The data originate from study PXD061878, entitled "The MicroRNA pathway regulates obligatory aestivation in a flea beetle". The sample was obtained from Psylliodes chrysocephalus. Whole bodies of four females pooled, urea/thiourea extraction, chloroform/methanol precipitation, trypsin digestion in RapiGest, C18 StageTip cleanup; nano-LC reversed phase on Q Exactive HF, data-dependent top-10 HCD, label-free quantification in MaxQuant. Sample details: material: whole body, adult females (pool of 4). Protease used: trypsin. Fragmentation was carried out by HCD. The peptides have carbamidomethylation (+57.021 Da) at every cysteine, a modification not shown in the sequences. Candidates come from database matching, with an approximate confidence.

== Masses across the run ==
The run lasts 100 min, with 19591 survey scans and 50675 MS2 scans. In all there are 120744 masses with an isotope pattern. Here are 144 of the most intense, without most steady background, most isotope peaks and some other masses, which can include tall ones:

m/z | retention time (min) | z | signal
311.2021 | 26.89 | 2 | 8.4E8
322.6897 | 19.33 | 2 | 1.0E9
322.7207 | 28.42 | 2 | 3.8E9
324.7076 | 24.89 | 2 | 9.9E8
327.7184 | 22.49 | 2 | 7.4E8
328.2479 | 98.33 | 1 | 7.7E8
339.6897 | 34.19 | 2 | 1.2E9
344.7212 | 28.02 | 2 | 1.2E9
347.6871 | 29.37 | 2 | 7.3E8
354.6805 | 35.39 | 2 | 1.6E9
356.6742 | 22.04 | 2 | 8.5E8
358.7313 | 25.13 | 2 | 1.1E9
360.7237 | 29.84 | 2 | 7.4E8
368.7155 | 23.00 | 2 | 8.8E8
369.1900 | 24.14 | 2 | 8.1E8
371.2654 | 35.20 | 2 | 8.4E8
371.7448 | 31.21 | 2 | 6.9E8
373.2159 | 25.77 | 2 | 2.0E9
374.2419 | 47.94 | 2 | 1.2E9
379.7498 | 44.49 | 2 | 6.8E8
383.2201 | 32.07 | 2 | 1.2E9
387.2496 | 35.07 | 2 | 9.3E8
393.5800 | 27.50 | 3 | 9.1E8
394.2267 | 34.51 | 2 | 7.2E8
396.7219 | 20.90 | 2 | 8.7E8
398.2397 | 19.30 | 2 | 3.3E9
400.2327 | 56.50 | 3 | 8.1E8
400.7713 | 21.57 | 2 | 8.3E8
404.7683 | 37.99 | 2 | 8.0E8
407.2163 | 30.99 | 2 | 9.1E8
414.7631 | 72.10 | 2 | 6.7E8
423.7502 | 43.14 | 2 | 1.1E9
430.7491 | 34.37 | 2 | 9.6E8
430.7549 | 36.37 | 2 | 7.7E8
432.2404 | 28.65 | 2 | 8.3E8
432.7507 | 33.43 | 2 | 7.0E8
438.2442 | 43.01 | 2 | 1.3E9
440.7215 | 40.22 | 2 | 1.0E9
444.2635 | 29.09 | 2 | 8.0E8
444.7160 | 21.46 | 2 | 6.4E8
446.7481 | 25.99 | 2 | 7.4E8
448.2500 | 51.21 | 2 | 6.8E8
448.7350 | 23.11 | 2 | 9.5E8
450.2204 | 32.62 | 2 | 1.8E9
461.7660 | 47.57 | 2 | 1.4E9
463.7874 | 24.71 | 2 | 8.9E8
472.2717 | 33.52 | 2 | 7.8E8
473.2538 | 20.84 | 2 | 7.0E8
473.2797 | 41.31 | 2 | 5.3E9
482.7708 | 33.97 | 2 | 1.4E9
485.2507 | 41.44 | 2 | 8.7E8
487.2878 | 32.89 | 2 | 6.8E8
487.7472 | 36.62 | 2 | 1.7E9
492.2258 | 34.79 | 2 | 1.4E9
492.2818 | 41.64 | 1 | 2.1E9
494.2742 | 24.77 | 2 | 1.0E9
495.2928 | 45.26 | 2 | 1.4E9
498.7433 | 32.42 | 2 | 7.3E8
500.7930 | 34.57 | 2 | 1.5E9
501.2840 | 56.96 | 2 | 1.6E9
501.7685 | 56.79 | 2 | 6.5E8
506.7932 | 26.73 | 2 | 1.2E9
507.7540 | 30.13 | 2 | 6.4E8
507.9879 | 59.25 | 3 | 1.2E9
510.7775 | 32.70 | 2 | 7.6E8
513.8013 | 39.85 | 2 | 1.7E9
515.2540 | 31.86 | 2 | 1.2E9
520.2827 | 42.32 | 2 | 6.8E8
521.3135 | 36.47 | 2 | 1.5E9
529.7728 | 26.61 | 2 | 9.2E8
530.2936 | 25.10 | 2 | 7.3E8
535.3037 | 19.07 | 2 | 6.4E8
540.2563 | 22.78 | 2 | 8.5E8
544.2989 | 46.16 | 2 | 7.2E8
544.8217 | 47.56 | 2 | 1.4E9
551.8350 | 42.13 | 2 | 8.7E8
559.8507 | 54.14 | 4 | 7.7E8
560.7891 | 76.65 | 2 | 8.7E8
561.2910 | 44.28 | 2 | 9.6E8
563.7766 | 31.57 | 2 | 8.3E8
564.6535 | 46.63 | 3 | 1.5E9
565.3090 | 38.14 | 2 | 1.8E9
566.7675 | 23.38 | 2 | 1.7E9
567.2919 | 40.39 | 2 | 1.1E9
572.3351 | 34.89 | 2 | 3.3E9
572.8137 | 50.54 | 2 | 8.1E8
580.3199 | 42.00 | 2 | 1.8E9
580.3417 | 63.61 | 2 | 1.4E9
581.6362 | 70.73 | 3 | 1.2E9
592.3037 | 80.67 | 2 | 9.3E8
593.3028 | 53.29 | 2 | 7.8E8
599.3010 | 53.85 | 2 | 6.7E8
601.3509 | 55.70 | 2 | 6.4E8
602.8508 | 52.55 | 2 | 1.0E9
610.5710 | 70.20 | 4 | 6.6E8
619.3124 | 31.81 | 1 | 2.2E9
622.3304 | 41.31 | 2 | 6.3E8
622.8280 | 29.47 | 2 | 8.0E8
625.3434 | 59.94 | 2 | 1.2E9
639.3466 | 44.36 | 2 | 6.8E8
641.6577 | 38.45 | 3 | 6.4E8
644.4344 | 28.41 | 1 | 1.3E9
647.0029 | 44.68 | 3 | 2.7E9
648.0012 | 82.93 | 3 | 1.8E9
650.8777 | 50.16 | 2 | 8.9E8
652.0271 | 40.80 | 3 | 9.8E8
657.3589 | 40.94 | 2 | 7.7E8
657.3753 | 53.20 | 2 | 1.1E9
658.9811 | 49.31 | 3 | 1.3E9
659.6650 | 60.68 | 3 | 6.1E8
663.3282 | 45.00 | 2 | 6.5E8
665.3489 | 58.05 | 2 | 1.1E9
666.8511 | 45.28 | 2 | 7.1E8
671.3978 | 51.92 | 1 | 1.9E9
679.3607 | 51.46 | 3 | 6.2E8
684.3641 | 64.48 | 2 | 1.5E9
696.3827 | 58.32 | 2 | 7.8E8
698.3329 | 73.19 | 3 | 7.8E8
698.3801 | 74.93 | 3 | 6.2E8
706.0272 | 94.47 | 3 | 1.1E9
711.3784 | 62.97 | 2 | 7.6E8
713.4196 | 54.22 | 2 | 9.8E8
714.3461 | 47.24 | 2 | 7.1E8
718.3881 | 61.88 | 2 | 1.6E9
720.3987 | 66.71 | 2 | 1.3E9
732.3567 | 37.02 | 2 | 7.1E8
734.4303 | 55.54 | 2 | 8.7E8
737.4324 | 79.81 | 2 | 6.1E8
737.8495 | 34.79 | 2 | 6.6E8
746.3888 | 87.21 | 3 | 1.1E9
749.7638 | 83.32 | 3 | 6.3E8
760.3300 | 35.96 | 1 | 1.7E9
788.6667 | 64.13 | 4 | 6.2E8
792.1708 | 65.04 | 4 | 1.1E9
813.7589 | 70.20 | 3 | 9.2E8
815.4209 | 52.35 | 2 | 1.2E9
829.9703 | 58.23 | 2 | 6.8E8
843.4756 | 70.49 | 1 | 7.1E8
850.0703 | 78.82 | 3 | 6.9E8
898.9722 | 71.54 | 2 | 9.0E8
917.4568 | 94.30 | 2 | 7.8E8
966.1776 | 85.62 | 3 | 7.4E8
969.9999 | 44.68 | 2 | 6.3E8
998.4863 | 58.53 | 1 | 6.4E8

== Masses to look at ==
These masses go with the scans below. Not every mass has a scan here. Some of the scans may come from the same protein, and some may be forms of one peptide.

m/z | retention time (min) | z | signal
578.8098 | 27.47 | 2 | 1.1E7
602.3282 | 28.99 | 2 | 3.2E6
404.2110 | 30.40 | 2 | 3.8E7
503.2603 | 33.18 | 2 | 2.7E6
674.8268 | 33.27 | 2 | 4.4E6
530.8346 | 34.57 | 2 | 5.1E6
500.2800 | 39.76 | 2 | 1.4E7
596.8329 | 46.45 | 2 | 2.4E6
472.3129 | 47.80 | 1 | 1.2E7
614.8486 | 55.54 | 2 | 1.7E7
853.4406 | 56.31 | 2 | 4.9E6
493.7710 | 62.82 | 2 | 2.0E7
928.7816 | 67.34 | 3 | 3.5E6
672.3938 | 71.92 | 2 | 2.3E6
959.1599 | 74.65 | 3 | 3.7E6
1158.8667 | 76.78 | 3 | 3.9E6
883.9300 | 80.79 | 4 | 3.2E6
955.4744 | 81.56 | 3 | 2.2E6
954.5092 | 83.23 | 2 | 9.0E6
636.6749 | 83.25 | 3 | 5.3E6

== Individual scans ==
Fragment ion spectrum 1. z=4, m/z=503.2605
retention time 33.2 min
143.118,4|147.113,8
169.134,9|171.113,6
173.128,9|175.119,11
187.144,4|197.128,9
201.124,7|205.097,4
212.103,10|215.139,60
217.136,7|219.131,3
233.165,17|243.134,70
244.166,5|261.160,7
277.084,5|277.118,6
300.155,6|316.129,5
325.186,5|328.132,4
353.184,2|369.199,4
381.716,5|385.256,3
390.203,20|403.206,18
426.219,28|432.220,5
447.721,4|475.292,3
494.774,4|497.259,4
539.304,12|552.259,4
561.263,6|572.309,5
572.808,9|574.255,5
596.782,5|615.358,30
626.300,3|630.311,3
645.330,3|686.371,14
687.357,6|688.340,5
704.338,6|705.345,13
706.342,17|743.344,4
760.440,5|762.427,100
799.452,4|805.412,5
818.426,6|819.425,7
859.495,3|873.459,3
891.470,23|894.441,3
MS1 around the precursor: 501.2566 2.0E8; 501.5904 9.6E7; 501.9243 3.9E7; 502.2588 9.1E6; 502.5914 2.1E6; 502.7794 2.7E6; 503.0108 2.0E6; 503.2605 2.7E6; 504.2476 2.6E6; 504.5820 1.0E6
Ranking:
1) IGPHSVSTDTGSALFLGGHR as its M+1 isotope (0.90)
Source protein: Laminin G domain-containing protein (PSYICH_LOCUS15766, A0A9P0GJJ8)
Fragment assignments: [(143.12, "a2+"), (171.11, "b2+"), (175.12, "y1+"), (205.10, "y4-NH3++"), (369.20, "y3+"), (390.20, "b8++"), (426.22, "y4+"), (447.72, "b9++"), (539.30, "y5+"), (561.26, "b12-H2O++"), (596.78, "b13-H2O++"), (686.37, "y6+"), (799.45, "y7+"), (894.44, "b9+")]

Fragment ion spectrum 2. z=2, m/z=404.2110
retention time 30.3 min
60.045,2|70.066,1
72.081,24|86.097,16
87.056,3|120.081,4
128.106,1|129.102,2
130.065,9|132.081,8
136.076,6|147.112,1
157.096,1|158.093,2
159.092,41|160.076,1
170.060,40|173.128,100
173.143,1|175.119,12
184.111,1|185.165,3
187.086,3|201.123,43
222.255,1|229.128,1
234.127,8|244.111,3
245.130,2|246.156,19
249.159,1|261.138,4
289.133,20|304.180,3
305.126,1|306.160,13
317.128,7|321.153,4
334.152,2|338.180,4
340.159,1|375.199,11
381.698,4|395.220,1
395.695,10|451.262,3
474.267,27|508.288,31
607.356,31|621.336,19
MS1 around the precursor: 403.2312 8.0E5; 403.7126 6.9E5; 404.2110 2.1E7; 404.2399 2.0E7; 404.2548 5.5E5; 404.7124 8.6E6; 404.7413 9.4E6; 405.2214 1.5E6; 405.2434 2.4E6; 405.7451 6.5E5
Ranking:
1) KCVTSGR (0.30)
2) something unlisted (0.70)
Source protein: Gamma-interferon-inducible lysosomal thiol reductase (PSYICH_LOCUS11016, A0A9P0CXC5), if the peptide is right
Fragment assignments: [(60.05, "S immonium"), (72.08, "V immonium"), (158.09, "y1-NH3+"), (175.12, "y1+"), (245.13, "b4++"), (261.14, "a2+"), (289.13, "b2+"), (340.16, "y6++"), (395.70, "parent-NH3++")]

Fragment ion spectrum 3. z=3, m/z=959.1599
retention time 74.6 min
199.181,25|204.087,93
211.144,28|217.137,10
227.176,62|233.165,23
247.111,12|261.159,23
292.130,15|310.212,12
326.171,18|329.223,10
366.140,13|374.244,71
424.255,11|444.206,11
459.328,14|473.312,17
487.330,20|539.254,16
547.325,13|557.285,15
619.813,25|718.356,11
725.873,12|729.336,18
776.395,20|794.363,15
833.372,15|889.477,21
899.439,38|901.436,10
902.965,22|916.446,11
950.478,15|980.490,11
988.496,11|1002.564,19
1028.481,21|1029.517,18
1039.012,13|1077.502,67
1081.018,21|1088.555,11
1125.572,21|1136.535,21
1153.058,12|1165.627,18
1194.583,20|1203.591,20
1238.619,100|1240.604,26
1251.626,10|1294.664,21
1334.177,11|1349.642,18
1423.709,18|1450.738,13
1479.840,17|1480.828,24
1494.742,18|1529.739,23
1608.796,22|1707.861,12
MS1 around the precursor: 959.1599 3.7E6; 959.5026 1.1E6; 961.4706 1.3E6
Ranking:
1) LLFIVQGETSTGVYQPLEGLGDICHK as its M+1 isotope (0.85)
2) something unlisted (0.15)
Source protein: Alanine--glyoxylate aminotransferase (PSYICH_LOCUS15400, A0A9P0DAQ4)
Fragment assignments: [(199.18, "a2+"), (227.18, "b2+"), (374.24, "b3+"), (444.21, "y3+"), (473.31, "int(LFIV)"), (487.33, "b4+"), (557.29, "y4+"), (619.81, "y11++"), (729.34, "y6+"), (899.44, "y8+"), (1028.48, "y9+"), (1081.02, "y20++"), (1136.54, "y21-NH3++"), (1194.58, "y22++"), (1238.62, "y11+"), (1349.64, "y12-NH3+"), (1529.74, "y13+")]

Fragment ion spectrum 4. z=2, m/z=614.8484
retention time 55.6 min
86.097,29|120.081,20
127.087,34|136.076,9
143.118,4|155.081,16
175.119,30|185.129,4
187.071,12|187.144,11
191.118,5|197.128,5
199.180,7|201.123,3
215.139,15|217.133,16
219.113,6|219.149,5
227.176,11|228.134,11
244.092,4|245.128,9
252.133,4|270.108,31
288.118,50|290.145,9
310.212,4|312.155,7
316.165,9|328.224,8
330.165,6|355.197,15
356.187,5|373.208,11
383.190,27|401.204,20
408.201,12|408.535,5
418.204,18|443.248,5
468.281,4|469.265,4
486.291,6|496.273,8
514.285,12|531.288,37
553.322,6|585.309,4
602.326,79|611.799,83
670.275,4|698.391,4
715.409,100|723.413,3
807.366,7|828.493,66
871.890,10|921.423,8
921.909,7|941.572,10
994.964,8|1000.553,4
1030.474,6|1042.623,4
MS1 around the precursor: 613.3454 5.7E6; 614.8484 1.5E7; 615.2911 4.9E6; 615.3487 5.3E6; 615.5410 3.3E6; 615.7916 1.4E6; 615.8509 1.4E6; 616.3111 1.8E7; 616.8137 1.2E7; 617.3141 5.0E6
Ranking:
1) ADTLLLALQDR (0.99)
Source protein: Gamma-interferon-inducible lysosomal thiol reductase (PSYICH_LOCUS11016, A0A9P0CXC5)
Fragment assignments: [(86.10, "L/I immonium"), (175.12, "y1+"), (185.13, "int(LA)"), (187.07, "b2+"), (187.14, "int(TL-CO)"), (197.13, "int(TL-H2O)"), (199.18, "int(LL-CO)"), (215.14, "int(TL)"), (227.18, "int(LL)"), (244.09, "int(QD)"), (270.11, "b3-H2O+"), (288.12, "b3+"), (290.15, "y2+"), (310.21, "int(TLL-H2O)"), (312.16, "int(DTL-H2O)"), (328.22, "int(TLL)"), (330.17, "int(DTL)"), (373.21, "a4+"), (383.19, "b4-H2O+"), (401.20, "b4+"), (418.20, "y3+"), (443.25, "int(DTLL)"), (486.29, "a5+"), (496.27, "b5-H2O+"), (514.29, "b5+"), (531.29, "y4+"), (602.33, "y5+"), (715.41, "y6+"), (828.49, "y7+"), (941.57, "y8+"), (1042.62, "y9+")]

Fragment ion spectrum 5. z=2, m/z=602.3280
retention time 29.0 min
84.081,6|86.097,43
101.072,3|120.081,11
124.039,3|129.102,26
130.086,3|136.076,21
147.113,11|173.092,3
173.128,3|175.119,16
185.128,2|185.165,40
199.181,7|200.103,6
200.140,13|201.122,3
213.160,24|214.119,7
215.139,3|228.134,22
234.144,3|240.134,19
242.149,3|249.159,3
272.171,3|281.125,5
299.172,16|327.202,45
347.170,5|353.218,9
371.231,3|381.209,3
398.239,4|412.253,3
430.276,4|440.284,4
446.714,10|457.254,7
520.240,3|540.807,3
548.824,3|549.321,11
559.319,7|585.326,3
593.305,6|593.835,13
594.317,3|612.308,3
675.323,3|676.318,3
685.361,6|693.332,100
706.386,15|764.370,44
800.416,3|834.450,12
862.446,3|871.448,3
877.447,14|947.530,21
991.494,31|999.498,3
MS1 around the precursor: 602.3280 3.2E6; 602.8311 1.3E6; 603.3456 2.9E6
Ranking:
1) LVNLAPSNGYR (0.80)
2) something unlisted (0.20)
Source protein: Laminin G domain-containing protein (PSYICH_LOCUS15766, A0A9P0GJJ8), if the peptide is right
Fragment assignments: [(86.10, "L/I immonium"), (136.08, "Y immonium"), (175.12, "y1+"), (185.13, "int(LA)"), (185.17, "a2+"), (200.14, "int(NL-CO)"), (213.16, "b2+"), (214.12, "int(VN)"), (228.13, "int(NL)"), (299.17, "int(NLA)"), (327.20, "b3+"), (347.17, "y6++"), (398.24, "int(VNLA)"), (440.28, "b4+"), (675.32, "y6-H2O+"), (693.33, "y6+"), (764.37, "y7+"), (877.45, "y8+"), (991.49, "y9+")]
Probable co-eluting peptide: EKLQFEIAAR (2+, m/z 602.84): b3+ 371.23, y4+ 430.28, y5+ 559.32, y6+ 706.39, y7+ 834.45, y8+ 947.53

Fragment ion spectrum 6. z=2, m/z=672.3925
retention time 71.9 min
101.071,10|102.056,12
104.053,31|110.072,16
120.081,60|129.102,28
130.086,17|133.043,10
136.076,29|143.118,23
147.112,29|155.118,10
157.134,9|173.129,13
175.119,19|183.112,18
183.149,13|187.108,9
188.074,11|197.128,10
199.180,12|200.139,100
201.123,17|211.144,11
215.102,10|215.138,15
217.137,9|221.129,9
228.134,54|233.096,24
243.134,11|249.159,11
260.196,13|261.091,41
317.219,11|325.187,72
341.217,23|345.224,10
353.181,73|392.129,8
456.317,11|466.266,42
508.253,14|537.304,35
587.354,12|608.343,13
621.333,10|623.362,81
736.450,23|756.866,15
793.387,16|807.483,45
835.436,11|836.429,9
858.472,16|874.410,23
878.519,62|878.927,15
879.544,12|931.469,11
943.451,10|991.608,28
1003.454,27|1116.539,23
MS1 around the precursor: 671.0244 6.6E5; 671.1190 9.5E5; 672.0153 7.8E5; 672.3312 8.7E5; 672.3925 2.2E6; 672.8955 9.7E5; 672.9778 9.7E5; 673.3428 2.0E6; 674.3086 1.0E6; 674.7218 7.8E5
Ranking:
1) (pyro)-QAGILAALPHLTR (0.99)
Source protein: Major facilitator superfamily (MFS) profile domain-containing protein (PSYICH_LOCUS10131, A0A9P0D0V8)
Fragment assignments: [(101.07, "Q immonium"), (110.07, "H immonium"), (175.12, "y1+"), (325.19, "a4+"), (353.18, "b4+"), (466.27, "b5+"), (537.30, "b6+"), (608.34, "b7+"), (623.36, "y5+"), (736.45, "y6+"), (807.48, "y7+"), (878.52, "y8+"), (991.61, "y9+")]

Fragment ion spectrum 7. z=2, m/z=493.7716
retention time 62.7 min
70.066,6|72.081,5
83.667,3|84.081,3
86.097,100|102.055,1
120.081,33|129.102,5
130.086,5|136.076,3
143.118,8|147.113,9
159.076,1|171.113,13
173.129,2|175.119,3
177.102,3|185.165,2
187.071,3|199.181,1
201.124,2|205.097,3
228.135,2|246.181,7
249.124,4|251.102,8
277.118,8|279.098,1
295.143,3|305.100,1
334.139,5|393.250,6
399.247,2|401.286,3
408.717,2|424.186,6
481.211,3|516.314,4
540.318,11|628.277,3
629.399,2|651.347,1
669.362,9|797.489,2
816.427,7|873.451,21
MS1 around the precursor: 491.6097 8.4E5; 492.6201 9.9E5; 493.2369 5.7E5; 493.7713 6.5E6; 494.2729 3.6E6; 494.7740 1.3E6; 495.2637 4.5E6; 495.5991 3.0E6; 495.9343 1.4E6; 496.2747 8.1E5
Ranking:
1) LGFEFFVK (0.99)
Source protein: Alanine--glyoxylate aminotransferase (PSYICH_LOCUS15400, A0A9P0DAQ4)
Fragment assignments: [(72.08, "V immonium"), (84.08, "K-NH3 immonium"), (86.10, "L/I immonium"), (102.06, "E immonium"), (120.08, "F immonium"), (129.10, "y1-H2O+"), (130.09, "y1-NH3+"), (143.12, "a2+"), (147.11, "y1+"), (171.11, "b2+"), (177.10, "int(GF-CO)"), (205.10, "int(GF)"), (246.18, "y2+"), (249.12, "int(FE-CO)"), (277.12, "int(FE)"), (295.14, "int(FF)"), (334.14, "int(GFE)"), (393.25, "y3+"), (408.72, "y6++"), (424.19, "int(FEF)"), (481.21, "int(GFEF)"), (540.32, "y4+"), (651.35, "y5-H2O+"), (669.36, "y5+"), (816.43, "y6+"), (873.45, "y7+")]

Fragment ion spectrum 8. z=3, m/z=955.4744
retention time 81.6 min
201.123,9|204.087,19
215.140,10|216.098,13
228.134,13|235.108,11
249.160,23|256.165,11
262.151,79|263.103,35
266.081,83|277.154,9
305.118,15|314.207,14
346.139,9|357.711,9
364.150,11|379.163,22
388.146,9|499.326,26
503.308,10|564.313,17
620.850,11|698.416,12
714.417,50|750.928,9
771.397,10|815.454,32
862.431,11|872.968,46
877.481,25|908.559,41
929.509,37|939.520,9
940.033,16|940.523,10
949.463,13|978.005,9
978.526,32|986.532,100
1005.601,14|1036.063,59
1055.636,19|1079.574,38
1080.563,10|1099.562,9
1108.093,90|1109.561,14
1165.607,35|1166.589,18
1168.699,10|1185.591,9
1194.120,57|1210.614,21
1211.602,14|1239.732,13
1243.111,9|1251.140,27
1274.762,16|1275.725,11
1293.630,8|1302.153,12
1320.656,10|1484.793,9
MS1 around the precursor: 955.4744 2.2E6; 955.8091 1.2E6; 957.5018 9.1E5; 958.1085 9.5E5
Ranking:
1) FDTNGDGSVNIDEFLLSIRPPLSDSR (0.99)
Source protein: EF-hand domain-containing protein (PSYICH_LOCUS5232, A0A9P0CU40)
Fragment assignments: [(201.12, "int(LS)"), (216.10, "int(TN)"), (228.13, "int(NI)"), (235.11, "a2+"), (262.15, "y2+"), (263.10, "b2+"), (314.21, "int(LLS)"), (346.14, "b3-H2O+"), (364.15, "b3+"), (388.15, "int(DTNG)"), (564.31, "y10++"), (620.85, "y11++"), (750.93, "y13++"), (771.40, "y7+"), (815.45, "y14++"), (872.97, "y15++"), (929.51, "y16++"), (949.46, "parent-H2O+++"), (978.01, "y17-NH3++"), (986.53, "y17++"), (1036.06, "y18++"), (1079.57, "y19++"), (1108.09, "y20++"), (1165.61, "y21++"), (1185.59, "y22-NH3++"), (1194.12, "y22++"), (1251.14, "y23++"), (1293.63, "b24-NH3++"), (1302.15, "b24++")]

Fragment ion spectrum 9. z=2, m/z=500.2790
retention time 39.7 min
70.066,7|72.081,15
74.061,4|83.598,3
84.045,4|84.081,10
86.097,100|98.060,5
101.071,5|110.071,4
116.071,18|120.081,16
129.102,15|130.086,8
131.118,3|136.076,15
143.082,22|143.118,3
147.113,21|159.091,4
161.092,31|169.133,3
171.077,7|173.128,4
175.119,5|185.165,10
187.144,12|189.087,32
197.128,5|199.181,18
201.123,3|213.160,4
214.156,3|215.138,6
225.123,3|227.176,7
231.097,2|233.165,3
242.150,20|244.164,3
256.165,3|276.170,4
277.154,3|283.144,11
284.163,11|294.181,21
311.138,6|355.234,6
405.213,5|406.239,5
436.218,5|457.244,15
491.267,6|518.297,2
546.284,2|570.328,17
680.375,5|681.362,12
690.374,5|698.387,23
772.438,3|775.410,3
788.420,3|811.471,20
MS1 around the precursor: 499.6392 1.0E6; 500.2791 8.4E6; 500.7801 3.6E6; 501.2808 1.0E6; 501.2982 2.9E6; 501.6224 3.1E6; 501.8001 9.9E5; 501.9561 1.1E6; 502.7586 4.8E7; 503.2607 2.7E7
Ranking:
1) STIQLYFK (0.99)
Source protein: Laminin G domain-containing protein (PSYICH_LOCUS15766, A0A9P0GJJ8)
Fragment assignments: [(74.06, "T immonium"), (84.05, "Q-NH3 immonium"), (84.08, "K-NH3 immonium"), (86.10, "L/I immonium"), (101.07, "Q immonium"), (120.08, "F immonium"), (129.10, "y1-H2O+"), (130.09, "y1-NH3+"), (136.08, "Y immonium"), (147.11, "y1+"), (161.09, "a2+"), (171.08, "b2-H2O+"), (187.14, "int(TI-CO)"), (189.09, "b2+"), (197.13, "int(TI-H2O)"), (214.16, "int(IQ-CO)"), (215.14, "int(TI)"), (242.15, "int(IQ)"), (276.17, "y2-H2O+"), (277.15, "y2-NH3+"), (283.14, "int(YF-CO)"), (284.16, "b3-H2O+"), (294.18, "y2+"), (311.14, "int(YF)"), (355.23, "int(IQL)"), (405.21, "int(QLY)"), (406.24, "y6++"), (457.24, "y3+"), (518.30, "int(IQLY)"), (570.33, "y4+"), (681.36, "y5-NH3+"), (698.39, "y5+"), (811.47, "y6+")]

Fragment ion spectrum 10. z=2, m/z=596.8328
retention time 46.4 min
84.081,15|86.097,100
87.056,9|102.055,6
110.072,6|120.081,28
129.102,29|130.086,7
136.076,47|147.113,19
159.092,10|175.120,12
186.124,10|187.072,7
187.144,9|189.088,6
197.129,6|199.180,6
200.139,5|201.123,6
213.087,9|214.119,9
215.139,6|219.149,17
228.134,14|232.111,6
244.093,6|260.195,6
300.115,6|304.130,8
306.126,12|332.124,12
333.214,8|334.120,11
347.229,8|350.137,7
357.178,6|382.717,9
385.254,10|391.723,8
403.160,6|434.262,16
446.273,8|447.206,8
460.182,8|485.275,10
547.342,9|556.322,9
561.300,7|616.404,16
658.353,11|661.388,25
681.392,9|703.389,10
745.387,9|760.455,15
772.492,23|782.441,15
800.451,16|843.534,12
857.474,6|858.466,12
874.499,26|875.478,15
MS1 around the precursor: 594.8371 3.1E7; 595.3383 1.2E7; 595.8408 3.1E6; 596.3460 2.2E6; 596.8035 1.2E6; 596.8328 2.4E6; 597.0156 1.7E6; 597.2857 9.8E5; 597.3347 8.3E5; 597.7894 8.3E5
Ranking:
1) EGYAGVGLLSVK (0.90)
Source protein: DNA-(apurinic or apyrimidinic site) endonuclease (PSYICH_LOCUS8633, A0A9P0GAM7)
Fragment assignments: [(84.08, "K-NH3 immonium"), (86.10, "L/I immonium"), (102.06, "a1+"), (129.10, "y1-H2O+"), (130.09, "y1-NH3+"), (136.08, "Y immonium"), (147.11, "y1+"), (187.07, "b2+"), (214.12, "int(GVG)"), (228.13, "int(AGV)"), (332.12, "b3-H2O+"), (333.21, "y3+"), (350.14, "b3+"), (403.16, "b4-H2O+"), (460.18, "b5-H2O+"), (616.40, "y6+"), (772.49, "y8+"), (843.53, "y9+")]

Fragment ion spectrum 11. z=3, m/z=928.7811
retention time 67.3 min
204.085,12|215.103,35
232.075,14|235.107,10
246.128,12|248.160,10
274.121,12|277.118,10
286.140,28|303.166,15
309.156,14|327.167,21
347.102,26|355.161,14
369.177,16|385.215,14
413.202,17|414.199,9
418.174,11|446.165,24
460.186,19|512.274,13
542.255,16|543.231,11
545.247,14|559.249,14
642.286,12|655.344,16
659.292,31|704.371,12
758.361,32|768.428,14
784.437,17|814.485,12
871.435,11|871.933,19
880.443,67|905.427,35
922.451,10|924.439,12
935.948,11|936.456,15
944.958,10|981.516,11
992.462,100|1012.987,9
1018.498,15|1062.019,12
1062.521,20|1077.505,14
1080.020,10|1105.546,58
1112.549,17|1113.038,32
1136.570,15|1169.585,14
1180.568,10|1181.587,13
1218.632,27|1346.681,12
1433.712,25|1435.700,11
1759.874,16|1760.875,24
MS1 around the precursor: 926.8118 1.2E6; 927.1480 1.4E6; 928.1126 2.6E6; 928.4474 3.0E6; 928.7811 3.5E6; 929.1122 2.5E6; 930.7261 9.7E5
Ranking:
1) VDACLTSFEPTQSQLISFVNCHTK as its M+2 isotope (0.99)
Source protein: Gamma-interferon-inducible lysosomal thiol reductase (PSYICH_LOCUS11016, A0A9P0CXC5)
Fragment assignments: [(215.10, "b2+"), (232.08, "int(AC)"), (235.11, "int(SF)"), (246.13, "int(CL-CO)"), (248.16, "y2+"), (274.12, "int(CL)"), (277.12, "int(FE)"), (286.14, "b3+"), (309.16, "int(PTQ-H2O)"), (327.17, "int(PTQ)"), (347.10, "int(DAC)"), (385.22, "y3+"), (414.20, "int(PTQS)"), (418.17, "a4+"), (446.17, "b4+"), (460.19, "int(DACL)"), (542.26, "int(PTQSQ)"), (545.25, "y4+"), (559.25, "b5+"), (642.29, "b6-H2O+"), (655.34, "int(PTQSQL)"), (659.29, "y5+"), (758.36, "y6+"), (871.44, "y15-H2O++"), (871.93, "y15-NH3++"), (880.44, "y15++"), (905.43, "y7+"), (935.95, "y16-H2O++"), (936.46, "y16-NH3++"), (944.96, "y16++"), (992.46, "y8+"), (1018.50, "y17++"), (1062.02, "y18++"), (1062.52, "y18++ iso1"), (1105.55, "y9+"), (1112.55, "y19++"), (1218.63, "y10+"), (1346.68, "y11+"), (1433.71, "y12+"), (1759.87, "y15+"), (1760.88, "y15+ iso1")]

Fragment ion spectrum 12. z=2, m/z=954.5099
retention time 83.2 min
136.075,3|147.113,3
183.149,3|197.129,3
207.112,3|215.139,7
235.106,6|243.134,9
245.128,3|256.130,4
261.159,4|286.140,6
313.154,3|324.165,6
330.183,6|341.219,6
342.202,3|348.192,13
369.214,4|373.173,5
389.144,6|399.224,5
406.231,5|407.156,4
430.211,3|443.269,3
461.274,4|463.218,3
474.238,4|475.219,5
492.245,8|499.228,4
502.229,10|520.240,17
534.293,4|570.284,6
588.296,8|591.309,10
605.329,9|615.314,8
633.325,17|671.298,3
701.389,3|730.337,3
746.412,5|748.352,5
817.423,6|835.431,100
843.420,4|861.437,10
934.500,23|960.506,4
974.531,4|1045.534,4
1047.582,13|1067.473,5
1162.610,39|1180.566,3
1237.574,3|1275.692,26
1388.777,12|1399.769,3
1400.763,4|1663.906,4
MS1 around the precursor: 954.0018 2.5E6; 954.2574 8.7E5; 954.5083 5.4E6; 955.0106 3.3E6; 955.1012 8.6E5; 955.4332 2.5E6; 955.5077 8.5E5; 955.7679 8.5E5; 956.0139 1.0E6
Ranking:
1) LGDSFLIDLVPFGGASATK (0.99)
Source protein: Gamma-interferon-inducible lysosomal thiol reductase (PSYICH_LOCUS11016, A0A9P0CXC5)
Fragment assignments: [(147.11, "y1+"), (197.13, "int(VP)"), (207.11, "int(SF-CO)"), (235.11, "int(SF)"), (245.13, "int(PF)"), (261.16, "int(FL)"), (286.14, "b3+"), (330.18, "int(SFL-H2O)"), (342.20, "int(LID)"), (348.19, "int(SFL)"), (373.17, "b4+"), (406.23, "y4+"), (407.16, "int(GDSF)"), (430.21, "int(PFGGA)"), (461.27, "int(SFLI)"), (463.22, "int(DSFL)"), (492.25, "a5+"), (502.23, "b5-H2O+"), (520.24, "b5+"), (534.29, "y6+"), (591.31, "y7+"), (605.33, "a6+"), (615.31, "b6-H2O+"), (633.33, "b6+"), (746.41, "b7+"), (817.42, "y9-H2O+"), (835.43, "y9+"), (843.42, "b8-H2O+"), (861.44, "b8+"), (934.50, "y10+"), (974.53, "b9+"), (1047.58, "y11+"), (1162.61, "y12+"), (1275.69, "y13+"), (1388.78, "y14+")]

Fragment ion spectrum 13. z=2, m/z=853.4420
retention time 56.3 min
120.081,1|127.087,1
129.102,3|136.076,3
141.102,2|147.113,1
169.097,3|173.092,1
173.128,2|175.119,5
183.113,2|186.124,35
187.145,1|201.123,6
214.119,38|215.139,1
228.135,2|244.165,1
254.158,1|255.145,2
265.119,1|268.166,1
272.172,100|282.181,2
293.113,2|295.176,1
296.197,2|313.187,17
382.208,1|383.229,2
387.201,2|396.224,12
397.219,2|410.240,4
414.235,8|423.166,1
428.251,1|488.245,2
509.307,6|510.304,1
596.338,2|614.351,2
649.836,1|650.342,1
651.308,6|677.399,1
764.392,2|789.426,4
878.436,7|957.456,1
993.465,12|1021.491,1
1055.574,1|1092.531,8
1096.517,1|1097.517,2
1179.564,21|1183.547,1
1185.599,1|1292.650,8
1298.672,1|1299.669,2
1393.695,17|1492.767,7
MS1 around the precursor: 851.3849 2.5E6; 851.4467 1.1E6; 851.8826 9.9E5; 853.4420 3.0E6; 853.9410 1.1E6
Ranking:
1) NVVTLSVDNLYTDPR (0.99)
Source protein: Laminin G domain-containing protein (PSYICH_LOCUS15766, A0A9P0GJJ8)
Fragment assignments: [(136.08, "Y immonium"), (173.13, "int(VT-CO)"), (175.12, "y1+"), (183.11, "int(VT-H2O)"), (186.12, "a2+"), (187.15, "int(TL-CO)"), (201.12, "int(VT)"), (214.12, "b2+"), (215.14, "int(TL)"), (228.14, "int(NL)"), (255.15, "y2-NH3+"), (265.12, "int(YT)"), (272.17, "y2+"), (295.18, "b3-H2O+"), (313.19, "b3+"), (387.20, "y3+"), (396.22, "b4-H2O+"), (414.24, "b4+"), (488.25, "y4+"), (509.31, "b5-H2O+"), (596.34, "b6-H2O+"), (614.35, "b6+"), (651.31, "y5+"), (764.39, "y6+"), (878.44, "y7+"), (993.47, "y8+"), (1055.57, "b10+"), (1092.53, "y9+"), (1179.56, "y10+"), (1292.65, "y11+"), (1393.70, "y12+"), (1492.77, "y13+")]

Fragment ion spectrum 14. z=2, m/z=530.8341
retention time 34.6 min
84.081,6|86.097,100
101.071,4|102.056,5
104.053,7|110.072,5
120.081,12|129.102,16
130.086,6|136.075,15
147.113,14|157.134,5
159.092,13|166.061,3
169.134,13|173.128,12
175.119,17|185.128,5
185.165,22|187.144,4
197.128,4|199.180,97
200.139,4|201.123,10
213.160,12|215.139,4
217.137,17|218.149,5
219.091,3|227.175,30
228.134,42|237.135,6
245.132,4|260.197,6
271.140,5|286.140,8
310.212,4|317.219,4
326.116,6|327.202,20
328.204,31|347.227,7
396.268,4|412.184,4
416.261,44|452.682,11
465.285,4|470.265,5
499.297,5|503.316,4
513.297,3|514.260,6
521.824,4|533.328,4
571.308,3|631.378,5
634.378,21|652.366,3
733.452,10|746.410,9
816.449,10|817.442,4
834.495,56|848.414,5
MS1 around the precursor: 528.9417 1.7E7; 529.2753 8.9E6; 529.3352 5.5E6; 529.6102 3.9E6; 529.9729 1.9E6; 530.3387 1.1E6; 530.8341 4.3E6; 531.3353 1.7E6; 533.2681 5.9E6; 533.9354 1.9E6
Ranking:
1) LITVTSVTVK (0.99)
Source protein: Alanine--glyoxylate aminotransferase (PSYICH_LOCUS15400, A0A9P0DAQ4)
Fragment assignments: [(84.08, "K-NH3 immonium"), (86.10, "L/I immonium"), (129.10, "y1-H2O+"), (130.09, "y1-NH3+"), (147.11, "y1+"), (173.13, "int(TV-CO)"), (187.14, "int(IT-CO)"), (197.13, "int(IT-H2O)"), (199.18, "a2+"), (201.12, "int(TV)"), (215.14, "int(IT)"), (227.18, "b2+"), (310.21, "b3-H2O+"), (347.23, "y3+"), (465.29, "y9-H2O++"), (521.82, "parent-H2O++"), (533.33, "y5+"), (634.38, "y6+"), (733.45, "y7+"), (834.50, "y8+")]

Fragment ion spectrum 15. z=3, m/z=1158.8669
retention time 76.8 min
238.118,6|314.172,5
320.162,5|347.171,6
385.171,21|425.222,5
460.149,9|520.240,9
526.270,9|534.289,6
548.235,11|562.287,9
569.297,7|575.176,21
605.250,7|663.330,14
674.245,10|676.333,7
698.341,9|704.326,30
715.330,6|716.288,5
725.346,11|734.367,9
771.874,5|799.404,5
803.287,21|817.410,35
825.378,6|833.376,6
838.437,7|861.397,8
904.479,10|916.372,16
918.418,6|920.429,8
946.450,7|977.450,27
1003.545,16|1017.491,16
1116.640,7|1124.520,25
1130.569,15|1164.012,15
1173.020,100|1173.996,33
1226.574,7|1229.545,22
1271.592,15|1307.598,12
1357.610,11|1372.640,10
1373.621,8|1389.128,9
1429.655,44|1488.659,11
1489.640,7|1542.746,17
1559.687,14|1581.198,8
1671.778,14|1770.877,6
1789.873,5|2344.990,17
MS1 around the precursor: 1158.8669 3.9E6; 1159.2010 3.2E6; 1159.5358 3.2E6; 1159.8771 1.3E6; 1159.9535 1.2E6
Ranking:
1) ALEPSAEYGVIPCSDDVEIGTFFGGEAHTFMK (0.99)
Source protein: Laminin G domain-containing protein (PSYICH_LOCUS15766, A0A9P0GJJ8)
Fragment assignments: [(314.17, "b3+"), (320.16, "int(YGV)"), (385.17, "int(EPSA)"), (425.22, "y3+"), (460.15, "int(PCSD)"), (526.27, "y4+"), (548.24, "int(PSAEY)"), (569.30, "b6+"), (575.18, "int(PCSDD)"), (663.33, "y5+"), (674.25, "int(PCSDDV)"), (698.34, "b7+"), (715.33, "y13++"), (734.37, "y6+"), (771.87, "y14++"), (861.40, "b8+"), (918.42, "b9+"), (920.43, "y8+"), (977.45, "y9+"), (1017.49, "b10+"), (1124.52, "y10+"), (1130.57, "b11+"), (1164.01, "y21-H2O++"), (1173.02, "y21++"), (1229.55, "y22++"), (1271.59, "y11+"), (1307.60, "y24++"), (1372.64, "y12+"), (1389.13, "y25++"), (1429.66, "y13+"), (1542.75, "y14+"), (1581.20, "y29++"), (1671.78, "y15+"), (1770.88, "y16+"), (2344.99, "y21+")]

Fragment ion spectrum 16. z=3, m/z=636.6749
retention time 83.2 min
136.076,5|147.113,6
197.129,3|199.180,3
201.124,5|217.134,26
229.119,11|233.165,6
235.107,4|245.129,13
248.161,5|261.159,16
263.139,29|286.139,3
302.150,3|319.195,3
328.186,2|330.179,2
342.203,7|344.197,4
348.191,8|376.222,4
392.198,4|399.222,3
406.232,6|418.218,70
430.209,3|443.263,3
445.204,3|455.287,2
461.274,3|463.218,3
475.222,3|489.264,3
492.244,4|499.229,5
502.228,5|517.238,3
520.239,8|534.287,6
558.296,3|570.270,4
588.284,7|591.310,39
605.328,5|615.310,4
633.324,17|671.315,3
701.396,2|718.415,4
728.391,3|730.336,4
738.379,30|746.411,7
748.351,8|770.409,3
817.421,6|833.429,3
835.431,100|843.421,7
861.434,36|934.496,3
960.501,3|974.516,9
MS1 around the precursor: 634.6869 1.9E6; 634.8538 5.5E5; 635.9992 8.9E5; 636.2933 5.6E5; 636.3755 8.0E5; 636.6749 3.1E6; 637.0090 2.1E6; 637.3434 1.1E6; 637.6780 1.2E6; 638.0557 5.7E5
The same neutral mass as scan 12, in a different charge state and at about the same time. Shared peaks include that scan's b8+, b9+, y1+, y4+, y6+, y7+, y9+ and y10+.
Ranking:
1) LGDSFLIDLVPFGGASATK (0.99)
Source protein: Gamma-interferon-inducible lysosomal thiol reductase (PSYICH_LOCUS11016, A0A9P0CXC5)
Fragment assignments: [(147.11, "y1+"), (197.13, "int(VP)"), (201.12, "int(ID-CO)"), (217.13, "int(PF-CO)"), (229.12, "int(ID)"), (233.17, "int(FL-CO)"), (235.11, "int(SF)"), (245.13, "int(PF)"), (248.16, "y2+"), (261.16, "int(FL)"), (286.14, "b3+"), (302.15, "int(PFG)"), (319.20, "y3+"), (328.19, "int(DLV)"), (330.18, "int(SFL-H2O)"), (342.20, "int(LID)"), (344.20, "int(VPF)"), (348.19, "int(SFL)"), (406.23, "y4+"), (418.22, "y9++"), (430.21, "int(PFGGA)"), (455.29, "int(LIDL)"), (461.27, "int(SFLI)"), (463.22, "int(DSFL)"), (492.24, "a5+"), (502.23, "b5-H2O+"), (517.24, "int(PFGGAS)"), (520.24, "b5+"), (534.29, "y6+"), (591.31, "y7+"), (605.33, "a6+"), (615.31, "b6-H2O+"), (633.32, "b6+"), (718.42, "a7+"), (728.39, "b7-H2O+"), (738.38, "y8+"), (746.41, "b7+"), (817.42, "y9-H2O+"), (835.43, "y9+"), (843.42, "b8-H2O+"), (861.43, "b8+"), (934.50, "y10+"), (974.52, "b9+")]

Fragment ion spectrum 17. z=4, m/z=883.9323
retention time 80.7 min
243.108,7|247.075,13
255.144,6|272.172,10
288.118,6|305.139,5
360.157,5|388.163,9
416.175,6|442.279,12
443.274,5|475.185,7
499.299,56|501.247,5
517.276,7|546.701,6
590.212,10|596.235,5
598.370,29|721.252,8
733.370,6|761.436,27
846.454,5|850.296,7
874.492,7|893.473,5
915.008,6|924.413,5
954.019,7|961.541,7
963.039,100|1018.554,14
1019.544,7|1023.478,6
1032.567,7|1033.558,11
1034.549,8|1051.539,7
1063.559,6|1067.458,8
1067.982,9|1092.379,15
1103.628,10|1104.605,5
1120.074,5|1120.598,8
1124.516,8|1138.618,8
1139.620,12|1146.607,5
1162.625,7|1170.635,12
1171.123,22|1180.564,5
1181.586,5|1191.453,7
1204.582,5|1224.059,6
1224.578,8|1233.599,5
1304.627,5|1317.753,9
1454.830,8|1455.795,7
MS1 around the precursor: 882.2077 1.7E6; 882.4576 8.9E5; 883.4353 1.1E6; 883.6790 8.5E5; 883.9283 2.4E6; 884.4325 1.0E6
Ranking:
1) MDIDDMENQVTDAQPPYIHTLAASLYVGGLPR as its M+2 isotope (0.95)
Source protein: Laminin G domain-containing protein (PSYICH_LOCUS15766, A0A9P0GJJ8)
Fragment assignments: [(243.11, "int(NQ)"), (247.08, "b2+"), (255.14, "y2-NH3+"), (272.17, "y2+"), (288.12, "int(TDA)"), (360.16, "b3+"), (416.18, "int(TDAQ)"), (442.28, "y4+"), (475.19, "b4+"), (499.30, "y5+"), (590.21, "b5+"), (598.37, "y6+"), (721.25, "b6+"), (761.44, "y7+"), (850.30, "b7+"), (954.02, "y18-H2O++"), (961.54, "y9+"), (963.04, "y18++"), (1018.55, "y19-NH3++"), (1032.57, "y10+"), (1092.38, "b9+"), (1103.63, "y11+"), (1170.64, "y22++"), (1191.45, "b10+"), (1317.75, "y13+"), (1454.83, "y14+")]

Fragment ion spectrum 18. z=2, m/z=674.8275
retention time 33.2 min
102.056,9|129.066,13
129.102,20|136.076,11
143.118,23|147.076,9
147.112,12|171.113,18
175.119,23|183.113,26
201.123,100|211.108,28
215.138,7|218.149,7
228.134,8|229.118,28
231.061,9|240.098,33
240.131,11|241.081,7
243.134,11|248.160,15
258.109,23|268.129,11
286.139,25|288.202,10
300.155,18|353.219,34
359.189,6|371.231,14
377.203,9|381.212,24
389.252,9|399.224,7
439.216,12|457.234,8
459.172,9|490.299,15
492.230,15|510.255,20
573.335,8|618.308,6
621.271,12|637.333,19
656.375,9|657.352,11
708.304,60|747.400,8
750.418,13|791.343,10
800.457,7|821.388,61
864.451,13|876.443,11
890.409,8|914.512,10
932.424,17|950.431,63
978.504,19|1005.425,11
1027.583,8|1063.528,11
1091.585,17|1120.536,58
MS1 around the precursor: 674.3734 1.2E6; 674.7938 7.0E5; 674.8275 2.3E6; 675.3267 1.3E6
Ranking:
1) EVGLELSEDETK (0.99)
Source protein: EF-hand domain-containing protein (PSYICH_LOCUS5232, A0A9P0CU40)
Fragment assignments: [(102.06, "a1+"), (129.10, "y1-H2O+"), (143.12, "int(GL-CO)"), (147.11, "y1+"), (171.11, "int(GL)"), (201.12, "a2+"), (211.11, "b2-H2O+"), (215.14, "int(LE-CO)"), (229.12, "b2+"), (243.13, "int(LE)"), (248.16, "y2+"), (268.13, "b3-H2O+"), (286.14, "b3+"), (300.16, "int(GLE)"), (359.19, "y3-H2O+"), (371.23, "a4+"), (377.20, "y3+"), (381.21, "b4-H2O+"), (399.22, "b4+"), (492.23, "y4+"), (510.26, "b5-H2O+"), (621.27, "y5+"), (708.30, "y6+"), (821.39, "y7+"), (932.42, "y8-H2O+"), (950.43, "y8+"), (1120.54, "y10+")]

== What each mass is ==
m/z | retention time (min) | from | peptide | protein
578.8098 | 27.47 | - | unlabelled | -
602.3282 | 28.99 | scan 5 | LVNLAPSNGYR (uncertain) | Laminin G domain-containing protein (A0A9P0GJJ8), if the peptide is right
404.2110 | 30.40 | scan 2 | KCVTSGR (only a guess) | Gamma-interferon-inducible lysosomal thiol reductase (A0A9P0CXC5), if the peptide is right
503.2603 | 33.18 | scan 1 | IGPHSVSTDTGSALFLGGHR as its M+1 isotope | Laminin G domain-containing protein (A0A9P0GJJ8)
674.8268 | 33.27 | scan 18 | EVGLELSEDETK | EF-hand domain-containing protein (A0A9P0CU40)
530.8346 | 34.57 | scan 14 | LITVTSVTVK | Alanine--glyoxylate aminotransferase (A0A9P0DAQ4)
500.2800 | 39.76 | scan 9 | STIQLYFK | Laminin G domain-containing protein (A0A9P0GJJ8)
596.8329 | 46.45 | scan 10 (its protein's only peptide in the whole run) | EGYAGVGLLSVK | DNA-(apurinic or apyrimidinic site) endonuclease (A0A9P0GAM7) (rests on one peptide)
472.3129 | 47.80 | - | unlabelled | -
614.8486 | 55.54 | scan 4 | ADTLLLALQDR | Gamma-interferon-inducible lysosomal thiol reductase (A0A9P0CXC5)
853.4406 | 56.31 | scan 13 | NVVTLSVDNLYTDPR | Laminin G domain-containing protein (A0A9P0GJJ8)
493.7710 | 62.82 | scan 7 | LGFEFFVK | Alanine--glyoxylate aminotransferase (A0A9P0DAQ4)
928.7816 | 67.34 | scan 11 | VDACLTSFEPTQSQLISFVNCHTK as its M+2 isotope | Gamma-interferon-inducible lysosomal thiol reductase (A0A9P0CXC5)
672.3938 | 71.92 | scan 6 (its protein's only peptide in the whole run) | (pyro)-QAGILAALPHLTR | Major facilitator superfamily (MFS) profile domain-containing protein (A0A9P0D0V8) (rests on one peptide)
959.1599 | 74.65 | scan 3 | LLFIVQGETSTGVYQPLEGLGDICHK as its M+1 isotope | Alanine--glyoxylate aminotransferase (A0A9P0DAQ4)
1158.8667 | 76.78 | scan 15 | ALEPSAEYGVIPCSDDVEIGTFFGGEAHTFMK | Laminin G domain-containing protein (A0A9P0GJJ8)
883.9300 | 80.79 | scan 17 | MDIDDMENQVTDAQPPYIHTLAASLYVGGLPR as its M+2 isotope | Laminin G domain-containing protein (A0A9P0GJJ8)
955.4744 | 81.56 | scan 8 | FDTNGDGSVNIDEFLLSIRPPLSDSR | EF-hand domain-containing protein (A0A9P0CU40)
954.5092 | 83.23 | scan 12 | LGDSFLIDLVPFGGASATK | Gamma-interferon-inducible lysosomal thiol reductase (A0A9P0CXC5)
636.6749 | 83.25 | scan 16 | LGDSFLIDLVPFGGASATK | Gamma-interferon-inducible lysosomal thiol reductase (A0A9P0CXC5)

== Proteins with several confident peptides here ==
- Scans 1, 9, 13, 15 and 17: 5 peptides of Laminin G domain-containing protein (PSYICH_LOCUS15766, A0A9P0GJJ8). These scans cover residues 130-137, 374-405, 724-755 and 840-874 of its 2135 residues. Scan 5 may belong here too.
- Scans 3, 7 and 14: 3 peptides of Alanine--glyoxylate aminotransferase (PSYICH_LOCUS15400, A0A9P0DAQ4). These scans cover residues 145-170, 300-307 and 313-322 of its 388 residues.
- Scans 4, 11, 12 and 16: 3 peptides of Gamma-interferon-inducible lysosomal thiol reductase (PSYICH_LOCUS11016, A0A9P0CXC5). These scans cover residues 53-71, 92-115 and 153-163 of its 230 residues. Scan 2 may belong here too.
- Scans 8 and 18: 2 peptides of EF-hand domain-containing protein (PSYICH_LOCUS5232, A0A9P0CU40). These scans cover residues 83-94 and 100-125 of its 221 residues.